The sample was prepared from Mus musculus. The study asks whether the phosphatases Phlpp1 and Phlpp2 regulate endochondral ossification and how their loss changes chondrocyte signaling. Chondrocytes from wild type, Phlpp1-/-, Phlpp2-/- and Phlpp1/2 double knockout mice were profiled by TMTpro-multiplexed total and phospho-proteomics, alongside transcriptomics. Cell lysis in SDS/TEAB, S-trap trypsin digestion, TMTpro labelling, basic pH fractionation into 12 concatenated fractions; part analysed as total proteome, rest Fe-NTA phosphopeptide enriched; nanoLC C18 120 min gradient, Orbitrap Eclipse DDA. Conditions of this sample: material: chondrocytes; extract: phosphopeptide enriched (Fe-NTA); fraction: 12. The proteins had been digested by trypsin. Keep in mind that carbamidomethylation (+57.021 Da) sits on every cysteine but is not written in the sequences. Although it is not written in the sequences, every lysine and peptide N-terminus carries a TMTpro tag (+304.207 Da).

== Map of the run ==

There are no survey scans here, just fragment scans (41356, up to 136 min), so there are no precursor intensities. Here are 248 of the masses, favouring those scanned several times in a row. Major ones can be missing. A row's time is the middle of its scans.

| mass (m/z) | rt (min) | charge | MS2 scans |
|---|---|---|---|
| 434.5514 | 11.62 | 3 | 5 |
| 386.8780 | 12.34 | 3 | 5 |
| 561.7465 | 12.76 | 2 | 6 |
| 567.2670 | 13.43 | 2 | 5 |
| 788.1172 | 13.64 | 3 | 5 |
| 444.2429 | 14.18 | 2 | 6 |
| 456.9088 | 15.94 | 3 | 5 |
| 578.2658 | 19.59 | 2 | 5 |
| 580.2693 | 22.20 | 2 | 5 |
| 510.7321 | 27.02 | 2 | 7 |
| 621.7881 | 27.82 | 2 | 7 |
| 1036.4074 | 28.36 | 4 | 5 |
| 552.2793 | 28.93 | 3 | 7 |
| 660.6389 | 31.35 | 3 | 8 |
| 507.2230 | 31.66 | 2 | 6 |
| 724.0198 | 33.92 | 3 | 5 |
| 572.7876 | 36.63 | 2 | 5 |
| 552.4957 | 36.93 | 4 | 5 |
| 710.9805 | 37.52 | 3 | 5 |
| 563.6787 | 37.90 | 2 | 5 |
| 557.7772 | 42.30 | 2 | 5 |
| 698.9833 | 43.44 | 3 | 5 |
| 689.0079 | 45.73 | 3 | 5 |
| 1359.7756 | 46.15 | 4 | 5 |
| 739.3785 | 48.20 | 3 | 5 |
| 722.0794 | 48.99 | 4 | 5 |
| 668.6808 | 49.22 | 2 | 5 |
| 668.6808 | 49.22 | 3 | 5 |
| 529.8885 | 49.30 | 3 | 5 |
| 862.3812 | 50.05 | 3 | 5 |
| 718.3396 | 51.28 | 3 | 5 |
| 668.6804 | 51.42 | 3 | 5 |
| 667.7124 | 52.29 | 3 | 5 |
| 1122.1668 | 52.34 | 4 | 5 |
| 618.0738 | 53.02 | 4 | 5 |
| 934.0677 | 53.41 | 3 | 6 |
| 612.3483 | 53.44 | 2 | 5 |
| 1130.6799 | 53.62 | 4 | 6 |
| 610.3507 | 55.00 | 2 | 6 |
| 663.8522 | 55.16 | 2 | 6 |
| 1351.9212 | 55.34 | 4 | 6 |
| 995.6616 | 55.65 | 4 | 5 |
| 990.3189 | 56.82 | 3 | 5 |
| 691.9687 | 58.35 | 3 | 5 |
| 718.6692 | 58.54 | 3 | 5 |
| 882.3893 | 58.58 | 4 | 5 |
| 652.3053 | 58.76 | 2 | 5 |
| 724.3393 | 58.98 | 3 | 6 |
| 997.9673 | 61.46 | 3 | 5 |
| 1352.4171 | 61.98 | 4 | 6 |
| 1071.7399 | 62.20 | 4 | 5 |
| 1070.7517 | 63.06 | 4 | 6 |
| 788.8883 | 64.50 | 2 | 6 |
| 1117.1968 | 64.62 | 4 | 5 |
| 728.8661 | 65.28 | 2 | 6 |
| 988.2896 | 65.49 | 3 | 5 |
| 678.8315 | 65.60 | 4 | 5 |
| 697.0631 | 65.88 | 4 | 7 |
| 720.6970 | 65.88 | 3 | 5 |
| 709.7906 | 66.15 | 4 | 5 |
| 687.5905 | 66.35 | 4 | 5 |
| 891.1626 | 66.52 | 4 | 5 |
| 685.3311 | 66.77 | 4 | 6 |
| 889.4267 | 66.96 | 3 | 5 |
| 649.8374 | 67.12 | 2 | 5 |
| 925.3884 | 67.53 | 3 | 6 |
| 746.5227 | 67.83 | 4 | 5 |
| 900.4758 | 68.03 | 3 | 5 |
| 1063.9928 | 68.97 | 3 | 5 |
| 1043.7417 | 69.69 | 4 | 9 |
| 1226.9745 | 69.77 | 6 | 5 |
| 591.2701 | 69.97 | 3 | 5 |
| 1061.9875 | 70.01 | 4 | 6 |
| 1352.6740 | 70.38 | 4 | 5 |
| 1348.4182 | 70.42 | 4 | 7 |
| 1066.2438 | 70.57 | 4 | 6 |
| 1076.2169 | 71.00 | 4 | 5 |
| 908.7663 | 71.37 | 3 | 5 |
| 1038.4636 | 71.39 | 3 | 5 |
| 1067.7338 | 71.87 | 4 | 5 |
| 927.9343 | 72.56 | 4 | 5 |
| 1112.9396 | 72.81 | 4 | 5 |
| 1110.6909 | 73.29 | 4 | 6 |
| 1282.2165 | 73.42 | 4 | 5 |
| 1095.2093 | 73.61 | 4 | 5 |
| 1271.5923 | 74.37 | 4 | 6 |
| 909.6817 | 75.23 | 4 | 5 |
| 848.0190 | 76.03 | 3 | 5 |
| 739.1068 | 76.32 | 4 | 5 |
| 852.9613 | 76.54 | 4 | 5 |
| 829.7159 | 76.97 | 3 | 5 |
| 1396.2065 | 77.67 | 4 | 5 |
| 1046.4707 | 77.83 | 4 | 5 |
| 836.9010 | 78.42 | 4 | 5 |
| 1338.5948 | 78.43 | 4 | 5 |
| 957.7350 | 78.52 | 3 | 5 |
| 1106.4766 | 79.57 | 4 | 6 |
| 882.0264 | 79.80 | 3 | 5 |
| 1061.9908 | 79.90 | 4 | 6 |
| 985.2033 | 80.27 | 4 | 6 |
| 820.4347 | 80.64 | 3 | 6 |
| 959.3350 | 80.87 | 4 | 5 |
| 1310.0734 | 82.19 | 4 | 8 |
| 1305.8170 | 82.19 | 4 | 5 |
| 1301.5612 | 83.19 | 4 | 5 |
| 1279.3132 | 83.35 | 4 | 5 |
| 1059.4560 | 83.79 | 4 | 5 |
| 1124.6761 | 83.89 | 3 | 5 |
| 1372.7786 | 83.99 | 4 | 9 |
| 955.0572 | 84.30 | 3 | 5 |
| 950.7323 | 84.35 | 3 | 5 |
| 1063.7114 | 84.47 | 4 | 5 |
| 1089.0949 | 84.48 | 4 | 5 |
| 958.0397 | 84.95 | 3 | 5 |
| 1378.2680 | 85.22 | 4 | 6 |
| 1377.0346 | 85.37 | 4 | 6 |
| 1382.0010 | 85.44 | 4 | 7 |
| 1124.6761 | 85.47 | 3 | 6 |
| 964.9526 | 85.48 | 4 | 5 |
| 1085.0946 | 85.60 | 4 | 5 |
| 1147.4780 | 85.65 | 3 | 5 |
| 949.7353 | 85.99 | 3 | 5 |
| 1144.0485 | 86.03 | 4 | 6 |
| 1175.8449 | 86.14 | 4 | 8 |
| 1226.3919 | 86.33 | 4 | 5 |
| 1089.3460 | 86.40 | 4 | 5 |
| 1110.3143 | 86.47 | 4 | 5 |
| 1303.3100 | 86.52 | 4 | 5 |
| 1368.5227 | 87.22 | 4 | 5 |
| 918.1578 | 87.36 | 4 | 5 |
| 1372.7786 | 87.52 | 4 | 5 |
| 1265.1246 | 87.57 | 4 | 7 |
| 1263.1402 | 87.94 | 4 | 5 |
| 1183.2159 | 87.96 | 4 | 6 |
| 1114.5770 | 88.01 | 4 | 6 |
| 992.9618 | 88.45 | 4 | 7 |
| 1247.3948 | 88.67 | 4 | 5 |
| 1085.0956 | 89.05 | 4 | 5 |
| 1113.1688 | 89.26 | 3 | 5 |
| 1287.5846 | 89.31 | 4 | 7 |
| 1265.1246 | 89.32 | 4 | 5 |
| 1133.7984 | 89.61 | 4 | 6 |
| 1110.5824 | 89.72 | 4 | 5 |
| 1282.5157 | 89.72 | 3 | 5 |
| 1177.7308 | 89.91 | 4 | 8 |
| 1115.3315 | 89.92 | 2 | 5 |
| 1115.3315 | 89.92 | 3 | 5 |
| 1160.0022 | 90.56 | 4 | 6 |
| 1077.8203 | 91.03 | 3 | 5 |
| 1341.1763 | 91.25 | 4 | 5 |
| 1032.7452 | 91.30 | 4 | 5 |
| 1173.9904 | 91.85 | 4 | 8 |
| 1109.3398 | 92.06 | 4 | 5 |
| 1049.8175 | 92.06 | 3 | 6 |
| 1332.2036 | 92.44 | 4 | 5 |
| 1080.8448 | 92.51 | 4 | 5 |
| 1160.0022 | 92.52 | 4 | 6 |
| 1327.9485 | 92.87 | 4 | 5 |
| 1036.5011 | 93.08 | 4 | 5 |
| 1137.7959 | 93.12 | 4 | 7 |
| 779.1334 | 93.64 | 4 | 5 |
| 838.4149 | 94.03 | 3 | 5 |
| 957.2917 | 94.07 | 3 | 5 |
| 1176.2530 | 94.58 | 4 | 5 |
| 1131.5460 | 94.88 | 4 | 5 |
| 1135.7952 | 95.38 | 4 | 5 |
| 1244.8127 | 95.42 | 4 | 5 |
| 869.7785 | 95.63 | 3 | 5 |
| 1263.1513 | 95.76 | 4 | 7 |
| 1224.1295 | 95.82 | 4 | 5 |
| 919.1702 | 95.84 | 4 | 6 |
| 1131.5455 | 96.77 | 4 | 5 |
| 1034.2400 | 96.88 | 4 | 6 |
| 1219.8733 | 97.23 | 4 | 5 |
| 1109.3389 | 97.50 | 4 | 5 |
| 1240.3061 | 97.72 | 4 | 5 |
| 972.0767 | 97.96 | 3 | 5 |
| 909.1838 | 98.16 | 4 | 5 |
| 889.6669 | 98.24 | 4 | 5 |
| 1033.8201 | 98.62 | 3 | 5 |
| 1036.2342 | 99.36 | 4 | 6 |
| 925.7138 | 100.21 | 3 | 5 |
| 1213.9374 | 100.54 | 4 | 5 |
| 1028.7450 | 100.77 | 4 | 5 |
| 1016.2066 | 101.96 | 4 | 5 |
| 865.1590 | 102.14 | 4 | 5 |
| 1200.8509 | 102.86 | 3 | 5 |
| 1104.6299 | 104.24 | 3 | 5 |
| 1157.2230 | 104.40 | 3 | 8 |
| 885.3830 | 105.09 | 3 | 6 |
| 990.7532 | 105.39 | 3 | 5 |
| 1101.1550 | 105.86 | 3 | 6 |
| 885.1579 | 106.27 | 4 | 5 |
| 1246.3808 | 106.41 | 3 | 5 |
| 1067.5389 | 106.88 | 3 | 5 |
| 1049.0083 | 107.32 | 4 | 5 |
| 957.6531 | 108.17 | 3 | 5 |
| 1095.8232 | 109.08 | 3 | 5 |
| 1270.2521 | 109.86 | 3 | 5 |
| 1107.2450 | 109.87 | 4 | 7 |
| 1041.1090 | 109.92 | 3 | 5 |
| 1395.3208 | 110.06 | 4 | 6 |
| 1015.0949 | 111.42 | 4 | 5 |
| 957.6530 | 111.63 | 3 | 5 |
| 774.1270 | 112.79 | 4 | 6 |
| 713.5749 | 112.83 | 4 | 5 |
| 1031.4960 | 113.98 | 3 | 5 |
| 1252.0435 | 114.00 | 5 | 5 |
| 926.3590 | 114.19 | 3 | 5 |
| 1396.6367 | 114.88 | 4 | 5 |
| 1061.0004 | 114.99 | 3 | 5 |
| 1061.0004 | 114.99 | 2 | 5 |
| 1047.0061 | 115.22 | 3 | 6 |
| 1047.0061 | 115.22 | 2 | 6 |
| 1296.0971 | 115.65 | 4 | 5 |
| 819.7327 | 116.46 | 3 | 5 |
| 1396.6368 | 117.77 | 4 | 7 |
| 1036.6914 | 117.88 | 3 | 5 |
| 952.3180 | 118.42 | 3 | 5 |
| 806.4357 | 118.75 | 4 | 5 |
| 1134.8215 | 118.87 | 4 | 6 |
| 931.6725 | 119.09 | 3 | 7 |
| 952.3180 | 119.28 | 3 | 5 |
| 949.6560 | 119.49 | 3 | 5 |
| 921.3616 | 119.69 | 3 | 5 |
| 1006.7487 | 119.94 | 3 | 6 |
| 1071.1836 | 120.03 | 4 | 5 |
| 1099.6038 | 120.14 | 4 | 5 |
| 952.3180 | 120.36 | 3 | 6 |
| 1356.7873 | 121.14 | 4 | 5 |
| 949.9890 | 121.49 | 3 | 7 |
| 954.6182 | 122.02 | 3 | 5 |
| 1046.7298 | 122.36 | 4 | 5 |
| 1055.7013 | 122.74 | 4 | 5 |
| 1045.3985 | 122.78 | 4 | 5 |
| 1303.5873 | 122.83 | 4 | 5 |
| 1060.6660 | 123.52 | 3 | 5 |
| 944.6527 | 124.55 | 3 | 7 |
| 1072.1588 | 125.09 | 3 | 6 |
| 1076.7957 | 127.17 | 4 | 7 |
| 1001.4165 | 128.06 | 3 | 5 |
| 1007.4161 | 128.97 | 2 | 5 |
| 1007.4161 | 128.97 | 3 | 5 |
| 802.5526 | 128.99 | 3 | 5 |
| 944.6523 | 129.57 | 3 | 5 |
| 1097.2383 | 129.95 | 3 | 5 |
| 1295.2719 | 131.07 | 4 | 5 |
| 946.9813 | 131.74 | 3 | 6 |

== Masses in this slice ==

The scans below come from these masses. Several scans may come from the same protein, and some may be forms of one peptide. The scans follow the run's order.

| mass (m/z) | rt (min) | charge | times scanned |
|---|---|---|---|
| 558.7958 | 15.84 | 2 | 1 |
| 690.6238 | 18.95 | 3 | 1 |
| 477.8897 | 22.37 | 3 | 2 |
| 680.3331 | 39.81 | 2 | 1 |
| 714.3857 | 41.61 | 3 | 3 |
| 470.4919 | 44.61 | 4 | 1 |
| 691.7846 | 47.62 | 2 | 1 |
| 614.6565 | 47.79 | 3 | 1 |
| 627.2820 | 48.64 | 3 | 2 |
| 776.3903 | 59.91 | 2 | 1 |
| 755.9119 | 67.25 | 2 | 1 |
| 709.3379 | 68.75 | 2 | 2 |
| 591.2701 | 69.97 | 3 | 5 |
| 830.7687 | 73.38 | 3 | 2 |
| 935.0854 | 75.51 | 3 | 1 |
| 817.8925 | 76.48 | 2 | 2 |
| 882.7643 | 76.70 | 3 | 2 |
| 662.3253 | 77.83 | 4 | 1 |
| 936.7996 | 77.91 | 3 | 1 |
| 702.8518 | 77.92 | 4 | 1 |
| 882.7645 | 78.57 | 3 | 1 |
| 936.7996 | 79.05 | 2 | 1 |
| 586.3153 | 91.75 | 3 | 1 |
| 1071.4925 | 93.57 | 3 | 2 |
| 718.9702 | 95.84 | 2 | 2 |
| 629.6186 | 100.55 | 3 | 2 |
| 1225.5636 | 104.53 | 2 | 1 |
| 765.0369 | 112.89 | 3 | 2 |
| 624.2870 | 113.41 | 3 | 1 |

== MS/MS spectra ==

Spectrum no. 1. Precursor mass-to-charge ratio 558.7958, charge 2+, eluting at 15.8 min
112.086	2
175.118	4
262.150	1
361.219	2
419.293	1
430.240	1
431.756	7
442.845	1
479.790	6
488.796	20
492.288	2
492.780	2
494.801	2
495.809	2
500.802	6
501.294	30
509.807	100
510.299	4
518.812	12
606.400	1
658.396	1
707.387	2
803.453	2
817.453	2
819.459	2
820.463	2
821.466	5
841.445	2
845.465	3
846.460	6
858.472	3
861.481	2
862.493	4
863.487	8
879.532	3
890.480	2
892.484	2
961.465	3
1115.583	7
Assigned peaks: no assignments
Peptide candidates: no peptide assigned

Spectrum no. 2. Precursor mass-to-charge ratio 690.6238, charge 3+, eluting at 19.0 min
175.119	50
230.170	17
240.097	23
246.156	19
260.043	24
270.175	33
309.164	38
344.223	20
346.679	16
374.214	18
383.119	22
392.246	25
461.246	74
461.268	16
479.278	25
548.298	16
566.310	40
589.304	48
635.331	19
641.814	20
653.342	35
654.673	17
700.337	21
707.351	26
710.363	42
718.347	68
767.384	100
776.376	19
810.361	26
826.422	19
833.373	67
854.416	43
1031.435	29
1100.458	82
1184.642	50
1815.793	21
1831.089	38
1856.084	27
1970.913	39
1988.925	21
Assigned peaks: 175.119 -> y1; 246.156 -> y2; 374.214 -> y3; 392.246 -> b1; 461.246 -> y4; 461.268 -> b2-H2O; 479.278 -> b2; 548.298 -> b3-H2O; 566.310 -> b3; 589.304 -> y5; 635.331 -> b4-H2O; 653.342 -> b4; 700.337 -> y6-H2O; 710.363 -> b5; 718.347 -> y6; 767.384 -> b6; 826.422 -> a7; 833.373 -> y7; 854.416 -> b7; 1031.435 -> y9-H3PO4
Peptide candidates:
#1 SSSSGGSSS[+79.9663]EDEQSQAR: fairly confident
#2 SSSSGGSS[+79.9663]SEDEQSQAR: doubtful
Localization is not certain.
Protein: Pre-mRNA-splicing factor CWC25 homolog (Cwc25, Q9DBF7)

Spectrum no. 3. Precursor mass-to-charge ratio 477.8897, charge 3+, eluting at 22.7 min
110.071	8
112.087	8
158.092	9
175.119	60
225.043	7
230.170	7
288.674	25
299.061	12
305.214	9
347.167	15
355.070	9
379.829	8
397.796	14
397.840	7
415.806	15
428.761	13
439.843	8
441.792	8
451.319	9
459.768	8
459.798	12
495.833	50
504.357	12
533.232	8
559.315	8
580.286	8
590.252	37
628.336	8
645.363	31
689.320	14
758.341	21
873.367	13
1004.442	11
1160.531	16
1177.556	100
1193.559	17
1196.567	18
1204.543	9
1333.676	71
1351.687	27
Assigned peaks: 112.087 -> Imm-R-NH3; 158.092 -> y1-NH3; 175.119 -> y1; 288.674 -> b2++; 305.214 -> whole tag; 347.167 -> y3; 533.232 -> y5; 559.315 -> b2-NH3; 580.286 -> b9-H3PO4++; 590.252 -> y6; 645.363 -> b3-H3PO4; 689.320 -> y7; 758.341 -> y8-H3PO4; 873.367 -> y9-H3PO4
Peptide candidates:
#1 RDS[+79.9663]VGGEGDR: confident
Protein: Acetyl-coenzyme A transporter 1 (Slc33a1, Q99J27)

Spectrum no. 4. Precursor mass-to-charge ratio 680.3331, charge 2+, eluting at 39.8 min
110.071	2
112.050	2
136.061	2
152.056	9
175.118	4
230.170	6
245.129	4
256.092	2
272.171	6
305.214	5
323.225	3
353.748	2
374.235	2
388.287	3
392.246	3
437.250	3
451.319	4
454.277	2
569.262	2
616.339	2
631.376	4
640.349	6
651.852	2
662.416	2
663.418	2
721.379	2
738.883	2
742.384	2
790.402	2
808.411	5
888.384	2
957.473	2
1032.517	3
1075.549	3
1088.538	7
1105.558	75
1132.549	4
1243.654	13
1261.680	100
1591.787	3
Assigned peaks: 175.118 -> y1; 245.129 -> y2-NH3; 305.214 -> whole tag; 392.246 -> b1; 454.277 -> y4-H2O; 616.339 -> b4-H2O; 721.379 -> b5; 742.384 -> y8-H3PO4; 790.402 -> b6-H3PO4; 888.384 -> b6
Peptide candidates:
#1 SQGGSS[+79.9663]PLSR: tentative
#2 SQGGSSPLS[+79.9663]R: tentative
Localization is not certain.
Protein: Signal-induced proliferation-associated 1-like protein 1 (Sipa1l1, Q8C0T5)

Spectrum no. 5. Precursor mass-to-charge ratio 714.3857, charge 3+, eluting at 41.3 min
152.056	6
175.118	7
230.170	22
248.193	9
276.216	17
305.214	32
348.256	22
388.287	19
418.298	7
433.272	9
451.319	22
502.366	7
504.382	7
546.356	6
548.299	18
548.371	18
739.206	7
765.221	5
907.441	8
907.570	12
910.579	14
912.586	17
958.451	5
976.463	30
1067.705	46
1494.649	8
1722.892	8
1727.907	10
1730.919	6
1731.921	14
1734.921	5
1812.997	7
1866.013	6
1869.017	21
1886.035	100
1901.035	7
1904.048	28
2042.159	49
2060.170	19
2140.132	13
Assigned peaks: 305.214 -> whole tag; 433.272 -> b1; 451.319 -> y1; 548.299 -> b2; 907.441 -> b6; 976.463 -> b7-H3PO4; 1067.705 -> y4
Peptide candidates:
#1 QDGTSNS[+79.9663]PSKK: fairly confident
Protein: Zinc finger protein 800 (Znf800, Q0VEE6)

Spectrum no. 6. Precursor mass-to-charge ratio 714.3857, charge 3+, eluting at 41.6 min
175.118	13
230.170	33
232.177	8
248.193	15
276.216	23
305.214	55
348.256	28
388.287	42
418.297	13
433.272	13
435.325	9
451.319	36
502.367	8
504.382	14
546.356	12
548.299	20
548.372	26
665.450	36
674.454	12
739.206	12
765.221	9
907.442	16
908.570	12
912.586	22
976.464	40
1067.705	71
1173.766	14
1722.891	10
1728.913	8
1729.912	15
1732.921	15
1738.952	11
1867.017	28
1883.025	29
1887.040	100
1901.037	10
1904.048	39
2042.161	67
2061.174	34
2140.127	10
Same precursor as scan 5 and at about the same time. The peaks in common include scan 5's b1, b2, b6, y1 and y4.
Assigned peaks: 305.214 -> whole tag; 433.272 -> b1; 451.319 -> y1; 548.299 -> b2; 907.442 -> b6; 976.464 -> b7-H3PO4; 1067.705 -> y4
Peptide candidates:
#1 QDGTSNS[+79.9663]PSKK: fairly confident
#2 QDGTS[+79.9663]NSPSKK: doubtful
Localization is not certain.
Protein: Zinc finger protein 800 (Znf800, Q0VEE6)

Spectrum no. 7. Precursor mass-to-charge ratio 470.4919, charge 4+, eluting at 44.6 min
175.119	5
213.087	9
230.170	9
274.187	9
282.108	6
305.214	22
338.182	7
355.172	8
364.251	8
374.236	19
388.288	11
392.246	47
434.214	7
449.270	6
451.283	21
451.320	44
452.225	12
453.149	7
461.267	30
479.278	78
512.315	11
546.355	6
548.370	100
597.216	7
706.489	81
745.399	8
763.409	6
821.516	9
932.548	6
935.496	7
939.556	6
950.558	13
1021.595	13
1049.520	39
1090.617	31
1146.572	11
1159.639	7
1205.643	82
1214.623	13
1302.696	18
Assigned peaks: 213.087 -> int(PD); 305.214 -> whole tag; 364.251 -> a1; 392.246 -> b1; 451.283 -> a2; 451.320 -> y1; 461.267 -> b2-H2O; 479.278 -> b2; 706.489 -> y3; 821.516 -> y4; 932.548 -> y5-H2O; 950.558 -> y5; 1021.595 -> y6; 1090.617 -> y7-H3PO4; 1205.643 -> y8-H3PO4; 1302.696 -> y9-H3PO4
Peptide candidates:
#1 SSPDS[+79.9663]AEDVRK: confident
Protein: Alpha-2-HS-glycoprotein (AHSG, P12763, Bos taurus), a common contaminant

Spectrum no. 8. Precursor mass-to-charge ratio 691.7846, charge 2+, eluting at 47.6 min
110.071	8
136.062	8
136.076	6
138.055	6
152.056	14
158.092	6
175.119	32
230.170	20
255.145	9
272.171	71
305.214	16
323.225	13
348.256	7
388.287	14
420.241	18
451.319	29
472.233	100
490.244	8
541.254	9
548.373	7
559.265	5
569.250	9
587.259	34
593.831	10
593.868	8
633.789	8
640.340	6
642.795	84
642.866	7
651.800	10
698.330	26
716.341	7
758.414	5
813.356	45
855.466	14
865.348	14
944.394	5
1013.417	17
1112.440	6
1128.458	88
Assigned peaks: 136.076 -> Imm-Y; 158.092 -> y1-NH3; 175.119 -> y1; 255.145 -> y2-NH3; 272.171 -> y2; 305.214 -> whole tag; 420.241 -> b1; 472.233 -> y4-H3PO4; 587.259 -> y5-H3PO4; 642.795 -> p-H3PO4++; 698.330 -> b3; 813.356 -> b4; 865.348 -> y7-H3PO4; 944.394 -> b5; 1013.417 -> b6-H3PO4
Peptide candidates:
#1 DYDDMS[+79.9663]PR: confident
Protein: Heterogeneous nuclear ribonucleoprotein K (Hnrnpk, P61979)

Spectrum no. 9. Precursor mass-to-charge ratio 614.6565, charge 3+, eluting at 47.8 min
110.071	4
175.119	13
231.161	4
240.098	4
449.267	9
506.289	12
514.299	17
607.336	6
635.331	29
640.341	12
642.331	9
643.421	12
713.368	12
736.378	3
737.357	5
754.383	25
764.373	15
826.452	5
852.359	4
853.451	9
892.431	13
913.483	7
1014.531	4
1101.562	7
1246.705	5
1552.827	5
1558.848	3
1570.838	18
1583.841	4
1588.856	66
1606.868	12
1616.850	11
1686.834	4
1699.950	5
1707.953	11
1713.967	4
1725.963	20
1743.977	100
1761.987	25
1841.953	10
Assigned peaks: 110.071 -> Imm-H; 175.119 -> y1; 231.161 -> b1++; 635.331 -> b9-H2O++; 642.331 -> y6; 643.421 -> b3-H3PO4; 713.368 -> y7; 826.452 -> y8; 913.483 -> y9; 1014.531 -> y10; 1101.562 -> y11; 1246.705 -> b10-H3PO4; 1841.953 -> p
Peptide candidates:
#1 RLS[+79.9663]STSLASGHSVR: fairly confident
Protein: Serine/threonine-protein kinase D2 (Prkd2, Q8BZ03)

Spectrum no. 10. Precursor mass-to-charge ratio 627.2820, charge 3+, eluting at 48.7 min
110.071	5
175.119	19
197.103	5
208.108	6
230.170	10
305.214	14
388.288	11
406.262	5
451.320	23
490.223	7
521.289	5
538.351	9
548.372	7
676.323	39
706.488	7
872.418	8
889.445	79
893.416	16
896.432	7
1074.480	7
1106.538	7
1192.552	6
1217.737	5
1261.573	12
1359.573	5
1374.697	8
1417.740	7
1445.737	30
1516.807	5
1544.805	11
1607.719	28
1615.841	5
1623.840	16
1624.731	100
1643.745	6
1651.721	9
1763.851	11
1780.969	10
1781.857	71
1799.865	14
Assigned peaks: 175.119 -> y1; 305.214 -> whole tag; 406.262 -> b1; 490.223 -> y3-H2O; 521.289 -> b2; 676.323 -> y5; 872.418 -> y7-NH3; 889.445 -> y7; 893.416 -> b6-H3PO4; 1074.480 -> y9-NH3; 1106.538 -> b8-H3PO4; 1192.552 -> y10; 1261.573 -> y11-H3PO4
Peptide candidates:
#1 TDS[+79.9663]TSDGRPAWM[+15.9949]R: fairly confident
#2 TDST[+79.9663]SDGRPAWM[+15.9949]R: doubtful
Localization is not certain.
Protein: Cytoplasmic dynein 1 heavy chain 1 (Dync1h1, Q9JHU4)

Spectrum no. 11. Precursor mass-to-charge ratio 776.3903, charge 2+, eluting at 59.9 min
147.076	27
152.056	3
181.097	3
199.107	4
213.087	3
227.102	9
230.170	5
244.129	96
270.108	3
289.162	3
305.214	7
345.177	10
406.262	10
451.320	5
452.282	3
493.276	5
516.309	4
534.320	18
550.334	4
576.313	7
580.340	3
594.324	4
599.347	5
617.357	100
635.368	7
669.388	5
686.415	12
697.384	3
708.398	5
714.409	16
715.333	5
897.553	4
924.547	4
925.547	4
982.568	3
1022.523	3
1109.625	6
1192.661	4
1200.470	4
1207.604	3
Assigned peaks: 147.076 -> y1; 181.097 -> int(TP-H2O); 199.107 -> int(TP); 227.102 -> y2-NH3; 244.129 -> y2; 305.214 -> whole tag; 345.177 -> y3; 406.262 -> b1; 493.276 -> int(PPLGQ); 516.309 -> b2-H2O; 534.320 -> b2; 594.324 -> int(PPLGQT); 617.357 -> b3-H3PO4; 714.409 -> b4-H3PO4; 715.333 -> b3; 924.547 -> b6-H3PO4; 925.547 -> b6-H3PO4 isotope; 1022.523 -> b6; 1109.625 -> b8-H3PO4; 1207.604 -> b8
Peptide candidates:
#1 TQT[+79.9663]PPLGQTPQ: confident
Protein: Eukaryotic translation initiation factor 4 gamma 2 (Eif4g2, Q62448)

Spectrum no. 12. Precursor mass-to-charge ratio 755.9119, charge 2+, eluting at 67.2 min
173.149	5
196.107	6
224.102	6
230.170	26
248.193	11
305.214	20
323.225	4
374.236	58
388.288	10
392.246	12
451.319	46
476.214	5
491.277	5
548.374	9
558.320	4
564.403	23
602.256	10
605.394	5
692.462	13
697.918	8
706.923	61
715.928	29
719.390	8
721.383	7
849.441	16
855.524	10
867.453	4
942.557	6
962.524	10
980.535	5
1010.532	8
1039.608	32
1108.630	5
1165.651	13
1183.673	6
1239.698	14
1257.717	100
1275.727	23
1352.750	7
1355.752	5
Assigned peaks: 305.214 -> whole tag; 451.319 -> y1; 476.214 -> int(PSYQ); 558.320 -> b3-H3PO4; 564.403 -> y2; 692.462 -> y3; 706.923 -> p-H3PO4++; 721.383 -> b4-H3PO4; 849.441 -> b5-H3PO4; 855.524 -> y4; 942.557 -> y5; 962.524 -> b6-H3PO4; 1039.608 -> y6
Peptide candidates:
#1 S[+79.9663]PSYQIK: confident
Protein: Anaphase-promoting complex subunit 1 (Anapc1, P53995)

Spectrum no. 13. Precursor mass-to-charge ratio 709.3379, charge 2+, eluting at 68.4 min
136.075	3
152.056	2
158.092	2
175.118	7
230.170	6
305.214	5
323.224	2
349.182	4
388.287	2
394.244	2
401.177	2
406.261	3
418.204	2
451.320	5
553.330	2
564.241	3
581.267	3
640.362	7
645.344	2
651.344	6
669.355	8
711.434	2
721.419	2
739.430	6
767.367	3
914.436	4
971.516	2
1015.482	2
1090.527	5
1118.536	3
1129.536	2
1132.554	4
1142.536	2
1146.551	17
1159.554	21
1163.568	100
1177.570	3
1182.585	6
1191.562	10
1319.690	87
Assigned peaks: 136.075 -> Imm-Y; 158.092 -> y1-NH3; 175.118 -> y1; 305.214 -> whole tag; 349.182 -> y3; 406.261 -> b1; 418.204 -> y4-H3PO4; 553.330 -> b2; 581.267 -> y5-H3PO4; 640.362 -> b3; 711.434 -> a4; 721.419 -> b4-H2O; 739.430 -> b4; 767.367 -> y7-H3PO4; 914.436 -> y8-H3PO4; 971.516 -> b6-H3PO4
Peptide candidates:
#1 TFSVYS[+79.9663]SSR: fairly confident
Protein: Vacuolar protein sorting-associated protein 51 homolog (Vps51, Q3UVL4)

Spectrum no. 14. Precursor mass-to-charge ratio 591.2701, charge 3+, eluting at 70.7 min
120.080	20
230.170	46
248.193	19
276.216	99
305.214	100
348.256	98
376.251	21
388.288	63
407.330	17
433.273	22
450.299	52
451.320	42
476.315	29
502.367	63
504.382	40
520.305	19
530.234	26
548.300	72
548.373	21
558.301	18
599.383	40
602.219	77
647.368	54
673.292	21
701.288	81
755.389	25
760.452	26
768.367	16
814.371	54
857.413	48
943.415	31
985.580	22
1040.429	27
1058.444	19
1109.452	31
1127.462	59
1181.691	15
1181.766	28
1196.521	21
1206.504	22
Assigned peaks: 305.214 -> whole tag; 451.320 -> y1; 520.305 -> a2; 548.300 -> b2; 548.373 -> y2; 1109.452 -> y7-H2O; 1127.462 -> y7; 1206.504 -> y8-H2O
Peptide candidates:
#1 NEPMGS[+79.9663]S[+79.9663]GPK: fairly confident
Protein: Transmembrane protein 132B (Tmem132b, F7BAB2)

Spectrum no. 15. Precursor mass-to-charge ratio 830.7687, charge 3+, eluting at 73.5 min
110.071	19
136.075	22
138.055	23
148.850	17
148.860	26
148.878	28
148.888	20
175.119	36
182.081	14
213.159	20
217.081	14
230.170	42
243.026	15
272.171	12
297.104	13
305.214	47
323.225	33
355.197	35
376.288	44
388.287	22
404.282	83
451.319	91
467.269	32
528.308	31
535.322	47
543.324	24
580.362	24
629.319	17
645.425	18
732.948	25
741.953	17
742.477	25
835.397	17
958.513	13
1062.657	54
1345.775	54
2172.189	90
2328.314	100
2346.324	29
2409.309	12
Assigned peaks: 175.119 -> y1; 305.214 -> whole tag; 376.288 -> a1; 404.282 -> b1; 543.324 -> y5; 1062.657 -> y7; 1345.775 -> y10
Peptide candidates:
#1 VM[+15.9949]LGET[+79.9663]NPADSKPGTIR: fairly confident
Protein: Nucleoside diphosphate kinase A (Nme1, P15532) (or a close relative)

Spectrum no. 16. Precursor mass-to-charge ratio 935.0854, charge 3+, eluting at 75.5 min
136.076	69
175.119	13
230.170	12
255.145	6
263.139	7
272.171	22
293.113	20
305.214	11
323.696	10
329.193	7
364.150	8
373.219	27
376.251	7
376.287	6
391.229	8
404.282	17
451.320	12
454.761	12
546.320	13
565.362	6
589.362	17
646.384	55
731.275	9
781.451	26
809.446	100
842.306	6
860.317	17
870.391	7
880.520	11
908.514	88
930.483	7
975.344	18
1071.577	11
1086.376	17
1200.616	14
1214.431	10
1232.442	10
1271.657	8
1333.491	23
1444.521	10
Assigned peaks: 136.076 -> Imm-Y; 175.119 -> y1; 255.145 -> y2-NH3; 263.139 -> int(YV); 272.171 -> y2; 293.113 -> int(YE); 305.214 -> whole tag; 364.150 -> int(YEA); 373.219 -> y3; 376.287 -> a1; 404.282 -> b1; 589.362 -> b3; 646.384 -> b4; 731.275 -> y5; 781.451 -> a5; 809.446 -> b5; 842.306 -> y6-H2O; 860.317 -> y6; 880.520 -> a6; 908.514 -> b6; 975.344 -> y7; 1071.577 -> b7; 1086.376 -> y8-NH3; 1200.616 -> b8; 1214.431 -> y9-H2O; 1232.442 -> y9; 1271.657 -> b9; 1333.491 -> y10; 1444.521 -> y11-NH3
Peptide candidates:
#1 VGQGYVYEAAQTEQDEY[+79.9663]DTPR: confident
Protein: Breast cancer anti-estrogen resistance protein 1 (Bcar1, Q61140)

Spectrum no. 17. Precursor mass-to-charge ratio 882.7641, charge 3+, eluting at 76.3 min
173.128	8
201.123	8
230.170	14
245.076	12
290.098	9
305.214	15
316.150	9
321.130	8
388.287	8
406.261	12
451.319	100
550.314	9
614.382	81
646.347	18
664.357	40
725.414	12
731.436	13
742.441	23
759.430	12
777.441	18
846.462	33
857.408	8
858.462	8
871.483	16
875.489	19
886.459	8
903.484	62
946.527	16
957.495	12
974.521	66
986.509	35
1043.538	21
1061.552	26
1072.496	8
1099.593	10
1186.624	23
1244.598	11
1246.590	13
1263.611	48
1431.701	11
Assigned peaks: 173.128 -> int(SL-CO); 201.123 -> int(SL); 245.076 -> int(DE); 290.098 -> int(SSD); 305.214 -> whole tag; 316.150 -> int(SLD); 406.261 -> b1; 451.319 -> y1; 550.314 -> b3; 614.382 -> y2; 646.347 -> b4-H2O; 664.357 -> b4; 725.414 -> y3-NH3; 742.441 -> y3; 759.430 -> b5-H2O; 777.441 -> b5; 846.462 -> b6-H3PO4; 871.483 -> y4; 903.484 -> b7-H3PO4; 974.521 -> b8-H3PO4; 986.509 -> y5; 1061.552 -> b9-H3PO4; 1072.496 -> b8; 1099.593 -> y6; 1186.624 -> y7; 1263.611 -> b11-H3PO4
Peptide candidates:
#1 TGSNIS[+79.9663]GASSDVSLDEQYK: confident
Protein: Oxysterol-binding protein 1 (Osbp, Q3B7Z2)

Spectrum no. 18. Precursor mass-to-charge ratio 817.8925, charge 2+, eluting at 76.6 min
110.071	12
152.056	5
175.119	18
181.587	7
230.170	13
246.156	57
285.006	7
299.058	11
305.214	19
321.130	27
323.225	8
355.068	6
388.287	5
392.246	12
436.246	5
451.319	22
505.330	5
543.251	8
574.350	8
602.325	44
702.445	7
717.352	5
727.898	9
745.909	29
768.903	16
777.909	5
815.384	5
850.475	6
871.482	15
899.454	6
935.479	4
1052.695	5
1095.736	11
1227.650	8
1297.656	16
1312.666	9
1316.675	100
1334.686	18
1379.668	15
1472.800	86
Assigned peaks: 175.119 -> y1; 246.156 -> y2; 305.214 -> whole tag; 392.246 -> b1; 505.330 -> b2; 574.350 -> b3-H3PO4; 602.325 -> y5; 717.352 -> y6; 768.903 -> p-H3PO4++; 899.454 -> y8-CH4SO; 935.479 -> b6-H3PO4
Peptide candidates:
#1 SLS[+79.9663]M[+15.9949]VDLQDAR: confident
Protein: Disabled homolog 2-interacting protein (Dab2ip, Q3UHC7)

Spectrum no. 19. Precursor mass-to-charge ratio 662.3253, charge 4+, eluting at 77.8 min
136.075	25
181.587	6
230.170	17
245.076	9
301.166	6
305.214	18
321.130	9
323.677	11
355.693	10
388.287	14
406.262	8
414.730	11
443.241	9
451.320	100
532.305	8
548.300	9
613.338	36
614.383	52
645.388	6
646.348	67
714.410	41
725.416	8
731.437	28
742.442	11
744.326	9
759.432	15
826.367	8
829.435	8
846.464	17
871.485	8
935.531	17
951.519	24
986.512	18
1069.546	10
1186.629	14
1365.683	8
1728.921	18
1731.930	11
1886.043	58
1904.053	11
The same neutral mass as scan 17, in a different charge state. A modification may sit on another residue here, which would move the fragments between the two sites. Recurring here: scan 17's b1, y1, y2, y3, y4, y5 and y7.
Assigned peaks: 136.075 -> Imm-Y; 245.076 -> int(DE); 305.214 -> whole tag; 406.262 -> b1; 451.320 -> y1; 532.305 -> b3-H3PO4; 614.383 -> y2; 646.348 -> b4-H3PO4; 725.416 -> y3-NH3; 742.442 -> y3; 744.326 -> b4; 759.432 -> b5-H3PO4; 846.464 -> b6-H3PO4; 871.485 -> y4; 986.512 -> y5; 1186.629 -> y7
Peptide candidates:
#1 TGS[+79.9663]NISGASSDVSLDEQYK: confident
Protein: Oxysterol-binding protein 1 (Osbp, Q3B7Z2)

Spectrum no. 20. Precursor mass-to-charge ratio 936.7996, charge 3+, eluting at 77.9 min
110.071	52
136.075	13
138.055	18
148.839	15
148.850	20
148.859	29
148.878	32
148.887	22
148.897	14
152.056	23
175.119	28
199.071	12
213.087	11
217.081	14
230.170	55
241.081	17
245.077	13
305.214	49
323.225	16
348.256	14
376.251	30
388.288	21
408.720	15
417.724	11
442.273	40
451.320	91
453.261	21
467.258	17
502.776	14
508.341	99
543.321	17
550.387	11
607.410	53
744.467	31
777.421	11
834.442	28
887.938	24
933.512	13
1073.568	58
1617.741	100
Assigned peaks: 110.071 -> Imm-H; 199.071 -> int(ES-H2O); 217.081 -> int(ES); 305.214 -> whole tag; 408.720 -> b5-H2O++; 417.724 -> b5++; 442.273 -> b1; 451.320 -> y1; 467.258 -> b6++; 502.776 -> b7++; 508.341 -> y2; 543.321 -> b2; 607.410 -> y3; 744.467 -> y4; 777.421 -> b4; 834.442 -> b5; 933.512 -> b6; 1073.568 -> b8-H3PO4
Peptide candidates:
#1 HTFSGVAS[+79.9663]VESSSGEAFHVGK: tentative
#2 HTFSGVASVES[+79.9663]SSGEAFHVGK: doubtful
#3 HTFSGVASVESS[+79.9663]SGEAFHVGK: doubtful
#4 HTFSGVASVESSS[+79.9663]GEAFHVGK: doubtful
Localization is not certain.
Protein: Alpha-2-HS-glycoprotein (AHSG, P12763, Bos taurus), a common contaminant

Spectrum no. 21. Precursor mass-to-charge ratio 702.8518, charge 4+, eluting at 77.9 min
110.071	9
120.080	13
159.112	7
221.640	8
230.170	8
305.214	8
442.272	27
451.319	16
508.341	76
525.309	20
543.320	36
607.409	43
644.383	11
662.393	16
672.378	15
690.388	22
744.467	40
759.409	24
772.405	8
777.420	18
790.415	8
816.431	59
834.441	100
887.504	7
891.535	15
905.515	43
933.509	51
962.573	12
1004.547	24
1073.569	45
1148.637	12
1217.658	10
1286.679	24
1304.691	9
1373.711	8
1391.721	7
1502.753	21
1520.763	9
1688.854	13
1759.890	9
Assigned peaks: 110.071 -> Imm-H; 120.080 -> Imm-F; 221.640 -> b1++; 305.214 -> whole tag; 442.272 -> b1; 451.319 -> y1; 508.341 -> y2; 525.309 -> b2-H2O; 543.320 -> b2; 607.409 -> y3; 662.393 -> a3; 672.378 -> b3-H2O; 690.388 -> b3; 744.467 -> y4; 759.409 -> b4-H2O; 777.420 -> b4; 816.431 -> b5-H2O; 834.441 -> b5; 891.535 -> y5; 905.515 -> a6; 933.509 -> b6; 962.573 -> y6; 1004.547 -> b7; 1073.569 -> b8-H2O; 1148.637 -> y8; 1217.658 -> y9-H3PO4; 1304.691 -> y10-H3PO4; 1391.721 -> y11-H3PO4; 1520.763 -> y12-H3PO4
Peptide candidates:
#1 HTFSGVASVESSS[+79.9663]GEAFHVGK: leaning
#2 HTFSGVASVESS[+79.9663]SGEAFHVGK: doubtful
#3 HTFSGVASVES[+79.9663]SSGEAFHVGK: doubtful
Localization is not certain.
Protein: Alpha-2-HS-glycoprotein (AHSG, P12763, Bos taurus), a common contaminant

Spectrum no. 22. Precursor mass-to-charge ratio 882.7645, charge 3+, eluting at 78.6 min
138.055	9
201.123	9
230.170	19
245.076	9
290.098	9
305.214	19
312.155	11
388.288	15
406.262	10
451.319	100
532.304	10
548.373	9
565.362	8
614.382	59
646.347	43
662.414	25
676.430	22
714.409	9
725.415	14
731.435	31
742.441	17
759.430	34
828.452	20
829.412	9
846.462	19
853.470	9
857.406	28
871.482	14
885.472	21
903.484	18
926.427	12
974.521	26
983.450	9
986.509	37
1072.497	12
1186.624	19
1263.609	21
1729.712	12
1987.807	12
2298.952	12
Same neutral mass as scan 19, at another charge. The peaks in common include scan 19's b1, y1, y2, y3, y4, y5 and y7.
Assigned peaks: 201.123 -> int(IS); 245.076 -> int(DE); 290.098 -> int(SSD); 305.214 -> whole tag; 406.262 -> b1; 451.319 -> y1; 532.304 -> b3-H3PO4; 614.382 -> y2; 646.347 -> b4-H3PO4; 725.415 -> y3-NH3; 742.441 -> y3; 759.430 -> b5-H3PO4; 829.412 -> a5; 846.462 -> b6-H3PO4; 853.470 -> y4-H2O; 857.406 -> b5; 871.482 -> y4; 903.484 -> b7-H3PO4; 926.427 -> b6-H2O; 974.521 -> b8-H3PO4; 983.450 -> b7-H2O; 986.509 -> y5; 1072.497 -> b8; 1186.624 -> y7; 1263.609 -> b11-H3PO4
Peptide candidates:
#1 TGS[+79.9663]NISGASSDVSLDEQYK: confident
Protein: Oxysterol-binding protein 1 (Osbp, Q3B7Z2)

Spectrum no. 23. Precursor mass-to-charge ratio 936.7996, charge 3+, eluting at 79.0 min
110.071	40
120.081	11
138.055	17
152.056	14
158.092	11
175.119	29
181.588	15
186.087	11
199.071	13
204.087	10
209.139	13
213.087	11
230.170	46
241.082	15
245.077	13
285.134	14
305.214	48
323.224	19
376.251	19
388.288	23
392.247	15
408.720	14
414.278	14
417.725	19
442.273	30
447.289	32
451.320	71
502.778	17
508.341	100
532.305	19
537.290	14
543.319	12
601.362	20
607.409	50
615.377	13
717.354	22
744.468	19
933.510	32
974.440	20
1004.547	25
Assigned peaks: 110.071 -> Imm-H; 120.081 -> Imm-F; 285.134 -> int(FH); 305.214 -> whole tag; 408.720 -> b5-H2O++; 414.278 -> a1; 417.725 -> b5++; 442.273 -> b1; 451.320 -> y1; 502.778 -> b7++; 508.341 -> y2; 537.290 -> b8-H3PO4++; 543.319 -> b2; 607.409 -> y3; 744.468 -> y4; 933.510 -> b6; 1004.547 -> b7
Peptide candidates:
#1 HTFSGVAS[+79.9663]VESSSGEAFHVGK: fairly confident
#2 HTFSGVASVES[+79.9663]SSGEAFHVGK: doubtful
#3 HTFSGVASVESS[+79.9663]SGEAFHVGK: doubtful
Localization is not certain.
Protein: Alpha-2-HS-glycoprotein (AHSG, P12763, Bos taurus), a common contaminant

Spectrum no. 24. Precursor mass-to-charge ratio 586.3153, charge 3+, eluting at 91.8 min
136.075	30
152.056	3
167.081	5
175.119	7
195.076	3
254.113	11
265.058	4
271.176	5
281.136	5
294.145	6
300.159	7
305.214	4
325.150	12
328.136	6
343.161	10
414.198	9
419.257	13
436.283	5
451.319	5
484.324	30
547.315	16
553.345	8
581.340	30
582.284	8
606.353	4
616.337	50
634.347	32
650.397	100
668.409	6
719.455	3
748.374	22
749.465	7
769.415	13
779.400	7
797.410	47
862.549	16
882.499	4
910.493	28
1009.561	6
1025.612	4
Assigned peaks: 136.075 -> Imm-Y; 175.119 -> y1; 265.058 -> int(PS[+79.9663]); 271.176 -> y2-NH3; 305.214 -> whole tag; 419.257 -> b1; 484.324 -> y4; 547.315 -> b2; 553.345 -> y5-H3PO4; 606.353 -> a3; 616.337 -> b3-H2O; 634.347 -> b3; 650.397 -> y6-H3PO4; 748.374 -> y6; 749.465 -> y7-H3PO4; 769.415 -> a4; 779.400 -> b4-H2O; 797.410 -> b4; 862.549 -> y8-H3PO4; 882.499 -> a5; 910.493 -> b5; 1009.561 -> b6; 1025.612 -> y9-H3PO4
Peptide candidates:
#1 NQSYLVPS[+79.9663]PVLR: confident
Protein: Zinc finger protein 639 (Znf639, Q99KZ6)

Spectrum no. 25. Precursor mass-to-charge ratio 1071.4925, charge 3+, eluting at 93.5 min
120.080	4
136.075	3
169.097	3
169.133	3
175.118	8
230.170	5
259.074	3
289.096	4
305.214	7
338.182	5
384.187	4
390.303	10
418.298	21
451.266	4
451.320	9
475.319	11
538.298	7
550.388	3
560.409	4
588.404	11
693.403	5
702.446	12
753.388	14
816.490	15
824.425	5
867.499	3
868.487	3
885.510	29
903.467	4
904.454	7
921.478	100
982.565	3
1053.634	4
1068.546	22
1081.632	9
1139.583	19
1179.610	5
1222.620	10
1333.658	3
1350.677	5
Assigned peaks: 120.080 -> Imm-F; 136.075 -> Imm-Y; 169.097 -> int(PA); 175.118 -> y1; 289.096 -> int(CQ); 305.214 -> whole tag; 338.182 -> y2; 384.187 -> int(PASQ); 390.303 -> a1; 418.298 -> b1; 451.266 -> y3; 475.319 -> b2; 538.298 -> y4; 560.409 -> a3; 588.404 -> b3; 702.446 -> b4; 753.388 -> y6; 816.490 -> b5; 824.425 -> y7; 885.510 -> b6-H3PO4; 903.467 -> y8-H2O; 904.454 -> y8-NH3; 921.478 -> y8; 982.565 -> b7-H3PO4; 1068.546 -> y9; 1081.632 -> b8-H3PO4; 1139.583 -> y10; 1179.610 -> b8; 1222.620 -> y11-CH4SO; 1350.677 -> b10
Peptide candidates:
#1 IGLNNS[+79.9663]PVNGNSSCQM[+15.9949]AFPASQSLYR: fairly confident
Protein: Forkhead box protein C1 (Foxc1, Q61572)

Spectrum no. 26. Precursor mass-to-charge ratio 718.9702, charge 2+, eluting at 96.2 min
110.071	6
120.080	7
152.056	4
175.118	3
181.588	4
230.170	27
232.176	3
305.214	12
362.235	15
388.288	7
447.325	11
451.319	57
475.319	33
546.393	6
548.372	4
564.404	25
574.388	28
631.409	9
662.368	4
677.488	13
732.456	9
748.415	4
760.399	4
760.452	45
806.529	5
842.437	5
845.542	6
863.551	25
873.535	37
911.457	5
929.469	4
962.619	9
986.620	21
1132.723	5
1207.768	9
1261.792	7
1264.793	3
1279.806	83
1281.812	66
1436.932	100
Assigned peaks: 305.214 -> whole tag; 362.235 -> b1; 447.325 -> a2; 451.319 -> y1; 475.319 -> b2; 546.393 -> a3; 564.404 -> y2; 574.388 -> b3; 631.409 -> b4; 677.488 -> y3; 732.456 -> a5; 760.452 -> b5; 806.529 -> y4; 845.542 -> y5-H2O; 863.551 -> y5; 873.535 -> b6; 962.619 -> y6; 986.620 -> b7; 1436.932 -> p
Peptide candidates:
#1 GLVGEIIK: confident
Protein: Nucleoside diphosphate kinase A (Nme1, P15532) (or a close relative)

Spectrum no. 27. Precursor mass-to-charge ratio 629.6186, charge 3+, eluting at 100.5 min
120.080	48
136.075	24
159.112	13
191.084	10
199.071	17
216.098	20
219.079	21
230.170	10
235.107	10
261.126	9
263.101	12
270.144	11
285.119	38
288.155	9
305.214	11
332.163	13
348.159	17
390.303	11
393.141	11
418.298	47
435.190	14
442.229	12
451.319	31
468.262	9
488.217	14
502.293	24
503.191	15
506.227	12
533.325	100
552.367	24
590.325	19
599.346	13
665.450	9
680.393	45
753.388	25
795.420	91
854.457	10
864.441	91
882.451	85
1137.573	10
Assigned peaks: 120.080 -> Imm-F; 191.084 -> int(M[+15.9949]A-CO); 216.098 -> y2-H3PO4; 219.079 -> int(M[+15.9949]A); 235.107 -> int(DF-CO); 261.126 -> int(IM[+15.9949]); 263.101 -> int(DF); 270.144 -> int(SSI-H2O); 288.155 -> int(SSI); 305.214 -> whole tag; 332.163 -> int(IM[+15.9949]A); 348.159 -> int(SIM[+15.9949]); 390.303 -> a1; 418.298 -> b1; 435.190 -> int(SSIM[+15.9949]); 533.325 -> b2; 680.393 -> b3; 795.420 -> b4; 854.457 -> a5; 864.441 -> b5-H2O; 882.451 -> b5; 1137.573 -> b8-H2O
Peptide candidates:
#1 IDFDSVSSIM[+15.9949]ASS[+79.9663]Q: tentative
#2 IDFDSVS[+79.9663]SIM[+15.9949]ASSQ: doubtful
#3 IDFDSVSSIM[+15.9949]AS[+79.9663]SQ: doubtful
#4 IDFDSVSS[+79.9663]IM[+15.9949]ASSQ: doubtful
Localization is not certain.
Protein: Eukaryotic translation initiation factor 3 subunit K (Eif3k, Q9DBZ5)

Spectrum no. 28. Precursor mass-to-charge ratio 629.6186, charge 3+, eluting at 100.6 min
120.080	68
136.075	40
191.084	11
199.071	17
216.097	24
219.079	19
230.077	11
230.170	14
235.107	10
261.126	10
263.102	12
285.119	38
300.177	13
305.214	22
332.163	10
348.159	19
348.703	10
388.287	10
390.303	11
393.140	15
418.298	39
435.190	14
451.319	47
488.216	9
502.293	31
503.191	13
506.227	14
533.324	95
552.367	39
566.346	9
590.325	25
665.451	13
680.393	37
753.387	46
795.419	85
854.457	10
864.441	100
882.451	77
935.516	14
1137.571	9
Assigned peaks: 120.080 -> Imm-F; 191.084 -> int(M[+15.9949]A-CO); 216.097 -> y2-H3PO4; 219.079 -> int(M[+15.9949]A); 235.107 -> int(DF-CO); 261.126 -> int(IM[+15.9949]); 263.102 -> int(DF); 305.214 -> whole tag; 332.163 -> int(IM[+15.9949]A); 348.159 -> int(SIM[+15.9949]); 390.303 -> a1; 418.298 -> b1; 435.190 -> int(SSIM[+15.9949]); 533.324 -> b2; 680.393 -> b3; 795.419 -> b4; 854.457 -> a5; 864.441 -> b5-H2O; 882.451 -> b5; 1137.571 -> b8-H2O
Peptide candidates:
#1 IDFDSVSSIM[+15.9949]ASS[+79.9663]Q: tentative
#2 IDFDSVS[+79.9663]SIM[+15.9949]ASSQ: doubtful
#3 IDFDSVSSIM[+15.9949]AS[+79.9663]SQ: doubtful
#4 IDFDSVSS[+79.9663]IM[+15.9949]ASSQ: doubtful
Localization is not certain.
Protein: Eukaryotic translation initiation factor 3 subunit K (Eif3k, Q9DBZ5)

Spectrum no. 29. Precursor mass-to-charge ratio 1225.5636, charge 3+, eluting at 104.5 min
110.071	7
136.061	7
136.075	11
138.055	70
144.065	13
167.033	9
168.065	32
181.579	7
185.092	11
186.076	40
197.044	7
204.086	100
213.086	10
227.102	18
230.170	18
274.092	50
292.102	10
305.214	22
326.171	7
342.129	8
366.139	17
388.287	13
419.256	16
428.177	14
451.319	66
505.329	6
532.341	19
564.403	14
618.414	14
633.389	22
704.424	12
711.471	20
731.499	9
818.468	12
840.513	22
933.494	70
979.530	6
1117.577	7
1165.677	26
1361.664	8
Assigned peaks: 136.075 -> Imm-Y; 305.214 -> whole tag; 326.171 -> int(PEV); 342.129 -> int(EDP); 419.256 -> b1; 428.177 -> int(DPSQ); 451.319 -> y1; 532.341 -> b2; 564.403 -> y2; 633.389 -> b3; 704.424 -> b4; 711.471 -> y3; 818.468 -> b5; 840.513 -> y4; 933.494 -> b6; 1117.577 -> b8; 1165.677 -> y7
Peptide candidates:
#1 NLTANDPSQDY[+79.9663]VASDCEEDPEVEFLK as its M+1 isotope: tentative
#2 NLTANDPSQDYVAS[+79.9663]DCEEDPEVEFLK as its M+1 isotope: doubtful
Localization is not certain.
Protein: Corepressor interacting with RBPJ 1 (Cir1, Q9DA19)

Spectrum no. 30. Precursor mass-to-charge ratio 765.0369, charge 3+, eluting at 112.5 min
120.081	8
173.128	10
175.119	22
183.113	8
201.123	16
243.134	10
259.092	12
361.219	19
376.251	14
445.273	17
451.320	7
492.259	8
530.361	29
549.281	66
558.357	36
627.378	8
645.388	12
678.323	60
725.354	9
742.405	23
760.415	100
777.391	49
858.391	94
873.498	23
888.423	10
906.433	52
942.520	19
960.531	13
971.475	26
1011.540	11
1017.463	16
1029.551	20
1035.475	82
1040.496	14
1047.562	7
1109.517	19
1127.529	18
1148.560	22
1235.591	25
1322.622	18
Assigned peaks: 173.128 -> int(LS-CO); 175.119 -> y1; 183.113 -> int(LS-H2O); 201.123 -> int(LS); 243.134 -> int(LE); 259.092 -> int(EE); 361.219 -> y3; 376.251 -> b1; 445.273 -> b2-H3PO4; 492.259 -> y4; 549.281 -> y5; 558.357 -> b3-H3PO4; 645.388 -> b4-H3PO4; 678.323 -> y6; 725.354 -> b4-H2O; 760.415 -> b5-H3PO4; 777.391 -> y7; 858.391 -> b5; 873.498 -> b6-H3PO4; 888.423 -> y8-H2O; 906.433 -> y8; 960.531 -> b7-H3PO4; 971.475 -> b6; 1017.463 -> y9-H2O; 1035.475 -> y9; 1040.496 -> b7-H2O; 1047.562 -> b8-H3PO4; 1127.529 -> b8-H2O; 1148.560 -> y10; 1235.591 -> y11; 1322.622 -> y12
Peptide candidates:
#1 AS[+79.9663]LSDLSSLEEVEGMSVR: confident
Protein: E3 ubiquitin-protein ligase RNF34 (Rnf34, Q99KR6)

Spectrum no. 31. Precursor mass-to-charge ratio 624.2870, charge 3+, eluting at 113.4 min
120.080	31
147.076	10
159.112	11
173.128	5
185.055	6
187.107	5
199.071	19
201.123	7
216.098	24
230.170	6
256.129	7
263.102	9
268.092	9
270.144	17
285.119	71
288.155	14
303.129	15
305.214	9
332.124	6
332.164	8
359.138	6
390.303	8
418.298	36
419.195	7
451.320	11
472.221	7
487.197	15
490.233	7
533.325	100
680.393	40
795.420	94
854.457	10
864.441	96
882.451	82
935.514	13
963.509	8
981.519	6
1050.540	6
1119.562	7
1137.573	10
Assigned peaks: 120.080 -> Imm-F; 147.076 -> y1; 159.112 -> int(SV-CO); 173.128 -> int(SI-CO); 187.107 -> int(SV); 201.123 -> int(SI); 216.098 -> y2-H3PO4; 263.102 -> int(DF); 270.144 -> int(SSI-H2O); 288.155 -> int(SSI); 303.129 -> y3-H3PO4; 305.214 -> whole tag; 332.164 -> int(SIM); 390.303 -> a1; 418.298 -> b1; 419.195 -> int(SSIM); 533.325 -> b2; 680.393 -> b3; 795.420 -> b4; 854.457 -> a5; 864.441 -> b5-H2O; 882.451 -> b5; 963.509 -> b6-H2O; 981.519 -> b6; 1050.540 -> b7-H2O; 1137.573 -> b8-H2O
Peptide candidates:
#1 IDFDSVSSIMASS[+79.9663]Q: leaning
#2 IDFDSVSSIMAS[+79.9663]SQ: doubtful
#3 IDFDSVS[+79.9663]SIMASSQ: doubtful
Localization is not certain.
Protein: Eukaryotic translation initiation factor 3 subunit K (Eif3k, Q9DBZ5)

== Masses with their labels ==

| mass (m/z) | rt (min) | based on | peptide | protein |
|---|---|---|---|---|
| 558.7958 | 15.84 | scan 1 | unknown | - |
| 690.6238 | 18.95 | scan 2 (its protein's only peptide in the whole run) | SSSSGGSSS[+79.9663]EDEQSQAR (site uncertain) | Cwc25 (rests on one peptide) |
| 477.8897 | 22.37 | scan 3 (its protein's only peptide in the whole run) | RDS[+79.9663]VGGEGDR | Slc33a1 (rests on one peptide) |
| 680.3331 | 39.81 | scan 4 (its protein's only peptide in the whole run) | SQGGSS[+79.9663]PLSR (site uncertain) | Sipa1l1 (rests on one peptide) |
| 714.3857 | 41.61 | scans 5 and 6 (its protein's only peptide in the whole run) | QDGTSNS[+79.9663]PSKK | Znf800 (rests on one peptide) |
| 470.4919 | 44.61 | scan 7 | SSPDS[+79.9663]AEDVRK | AHSG of Bos taurus, a contaminant |
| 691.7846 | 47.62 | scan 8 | DYDDMS[+79.9663]PR | Hnrnpk |
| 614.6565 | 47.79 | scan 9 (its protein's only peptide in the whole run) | RLS[+79.9663]STSLASGHSVR | Prkd2 (rests on one peptide) |
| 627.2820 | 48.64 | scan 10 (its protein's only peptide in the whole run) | TDS[+79.9663]TSDGRPAWM[+15.9949]R (site uncertain) | Dync1h1 (rests on one peptide) |
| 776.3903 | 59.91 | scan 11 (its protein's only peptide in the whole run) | TQT[+79.9663]PPLGQTPQ | Eif4g2 (rests on one peptide) |
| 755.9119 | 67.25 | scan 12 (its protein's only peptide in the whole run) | S[+79.9663]PSYQIK | Anapc1 (rests on one peptide) |
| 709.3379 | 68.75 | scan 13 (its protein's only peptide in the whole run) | TFSVYS[+79.9663]SSR | Vps51 (rests on one peptide) |
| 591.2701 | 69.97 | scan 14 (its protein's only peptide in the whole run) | NEPMGS[+79.9663]S[+79.9663]GPK | Tmem132b (rests on one peptide) |
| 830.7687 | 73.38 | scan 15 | VM[+15.9949]LGET[+79.9663]NPADSKPGTIR | Nme1 (or a close relative) |
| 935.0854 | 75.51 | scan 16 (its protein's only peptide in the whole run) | VGQGYVYEAAQTEQDEY[+79.9663]DTPR | Bcar1 (rests on one peptide) |
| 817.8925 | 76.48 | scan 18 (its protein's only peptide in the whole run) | SLS[+79.9663]M[+15.9949]VDLQDAR | Dab2ip (rests on one peptide) |
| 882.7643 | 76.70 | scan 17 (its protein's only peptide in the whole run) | TGSNIS[+79.9663]GASSDVSLDEQYK | Osbp (rests on one peptide) |
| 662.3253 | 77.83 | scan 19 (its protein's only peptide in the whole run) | TGS[+79.9663]NISGASSDVSLDEQYK | Osbp (rests on one peptide) |
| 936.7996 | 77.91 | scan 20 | HTFSGVAS[+79.9663]VESSSGEAFHVGK (site uncertain) | AHSG of Bos taurus, a contaminant |
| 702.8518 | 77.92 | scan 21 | HTFSGVASVESSS[+79.9663]GEAFHVGK (site uncertain) | AHSG of Bos taurus, a contaminant |
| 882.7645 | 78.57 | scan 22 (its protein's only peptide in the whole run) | TGS[+79.9663]NISGASSDVSLDEQYK | Osbp (rests on one peptide) |
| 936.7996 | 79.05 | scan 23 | HTFSGVAS[+79.9663]VESSSGEAFHVGK (site uncertain) | AHSG of Bos taurus, a contaminant |
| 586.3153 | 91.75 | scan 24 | NQSYLVPS[+79.9663]PVLR | Znf639 |
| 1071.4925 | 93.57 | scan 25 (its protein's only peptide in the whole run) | IGLNNS[+79.9663]PVNGNSSCQM[+15.9949]AFPASQSLYR | Foxc1 (rests on one peptide) |
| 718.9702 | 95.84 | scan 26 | GLVGEIIK | Nme1 (or a close relative) |
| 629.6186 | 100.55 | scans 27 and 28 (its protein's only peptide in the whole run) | IDFDSVSSIM[+15.9949]ASS[+79.9663]Q (site uncertain) | Eif3k (rests on one peptide) |
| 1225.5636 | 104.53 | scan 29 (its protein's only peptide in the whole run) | NLTANDPSQDY[+79.9663]VASDCEEDPEVEFLK as its M+1 isotope (site uncertain) | Cir1 (rests on one peptide) |
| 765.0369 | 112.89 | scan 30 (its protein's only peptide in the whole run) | AS[+79.9663]LSDLSSLEEVEGMSVR | Rnf34 (rests on one peptide) |
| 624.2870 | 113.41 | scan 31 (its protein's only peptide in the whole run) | IDFDSVSSIMASS[+79.9663]Q (site uncertain) | Eif3k (rests on one peptide) |

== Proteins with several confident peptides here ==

- Scans 7, 20, 21 and 23: 2 peptides of Alpha-2-HS-glycoprotein (AHSG, P12763, Bos taurus), a common contaminant. These scans cover residues 134-144 and 313-333 of its 359 residues.
- Scans 15 and 26: 2 peptides of Nucleoside diphosphate kinase A (Nme1, P15532). These scans cover residues 19-26 and 89-105 of its 152 residues. Each could also come from a close relative.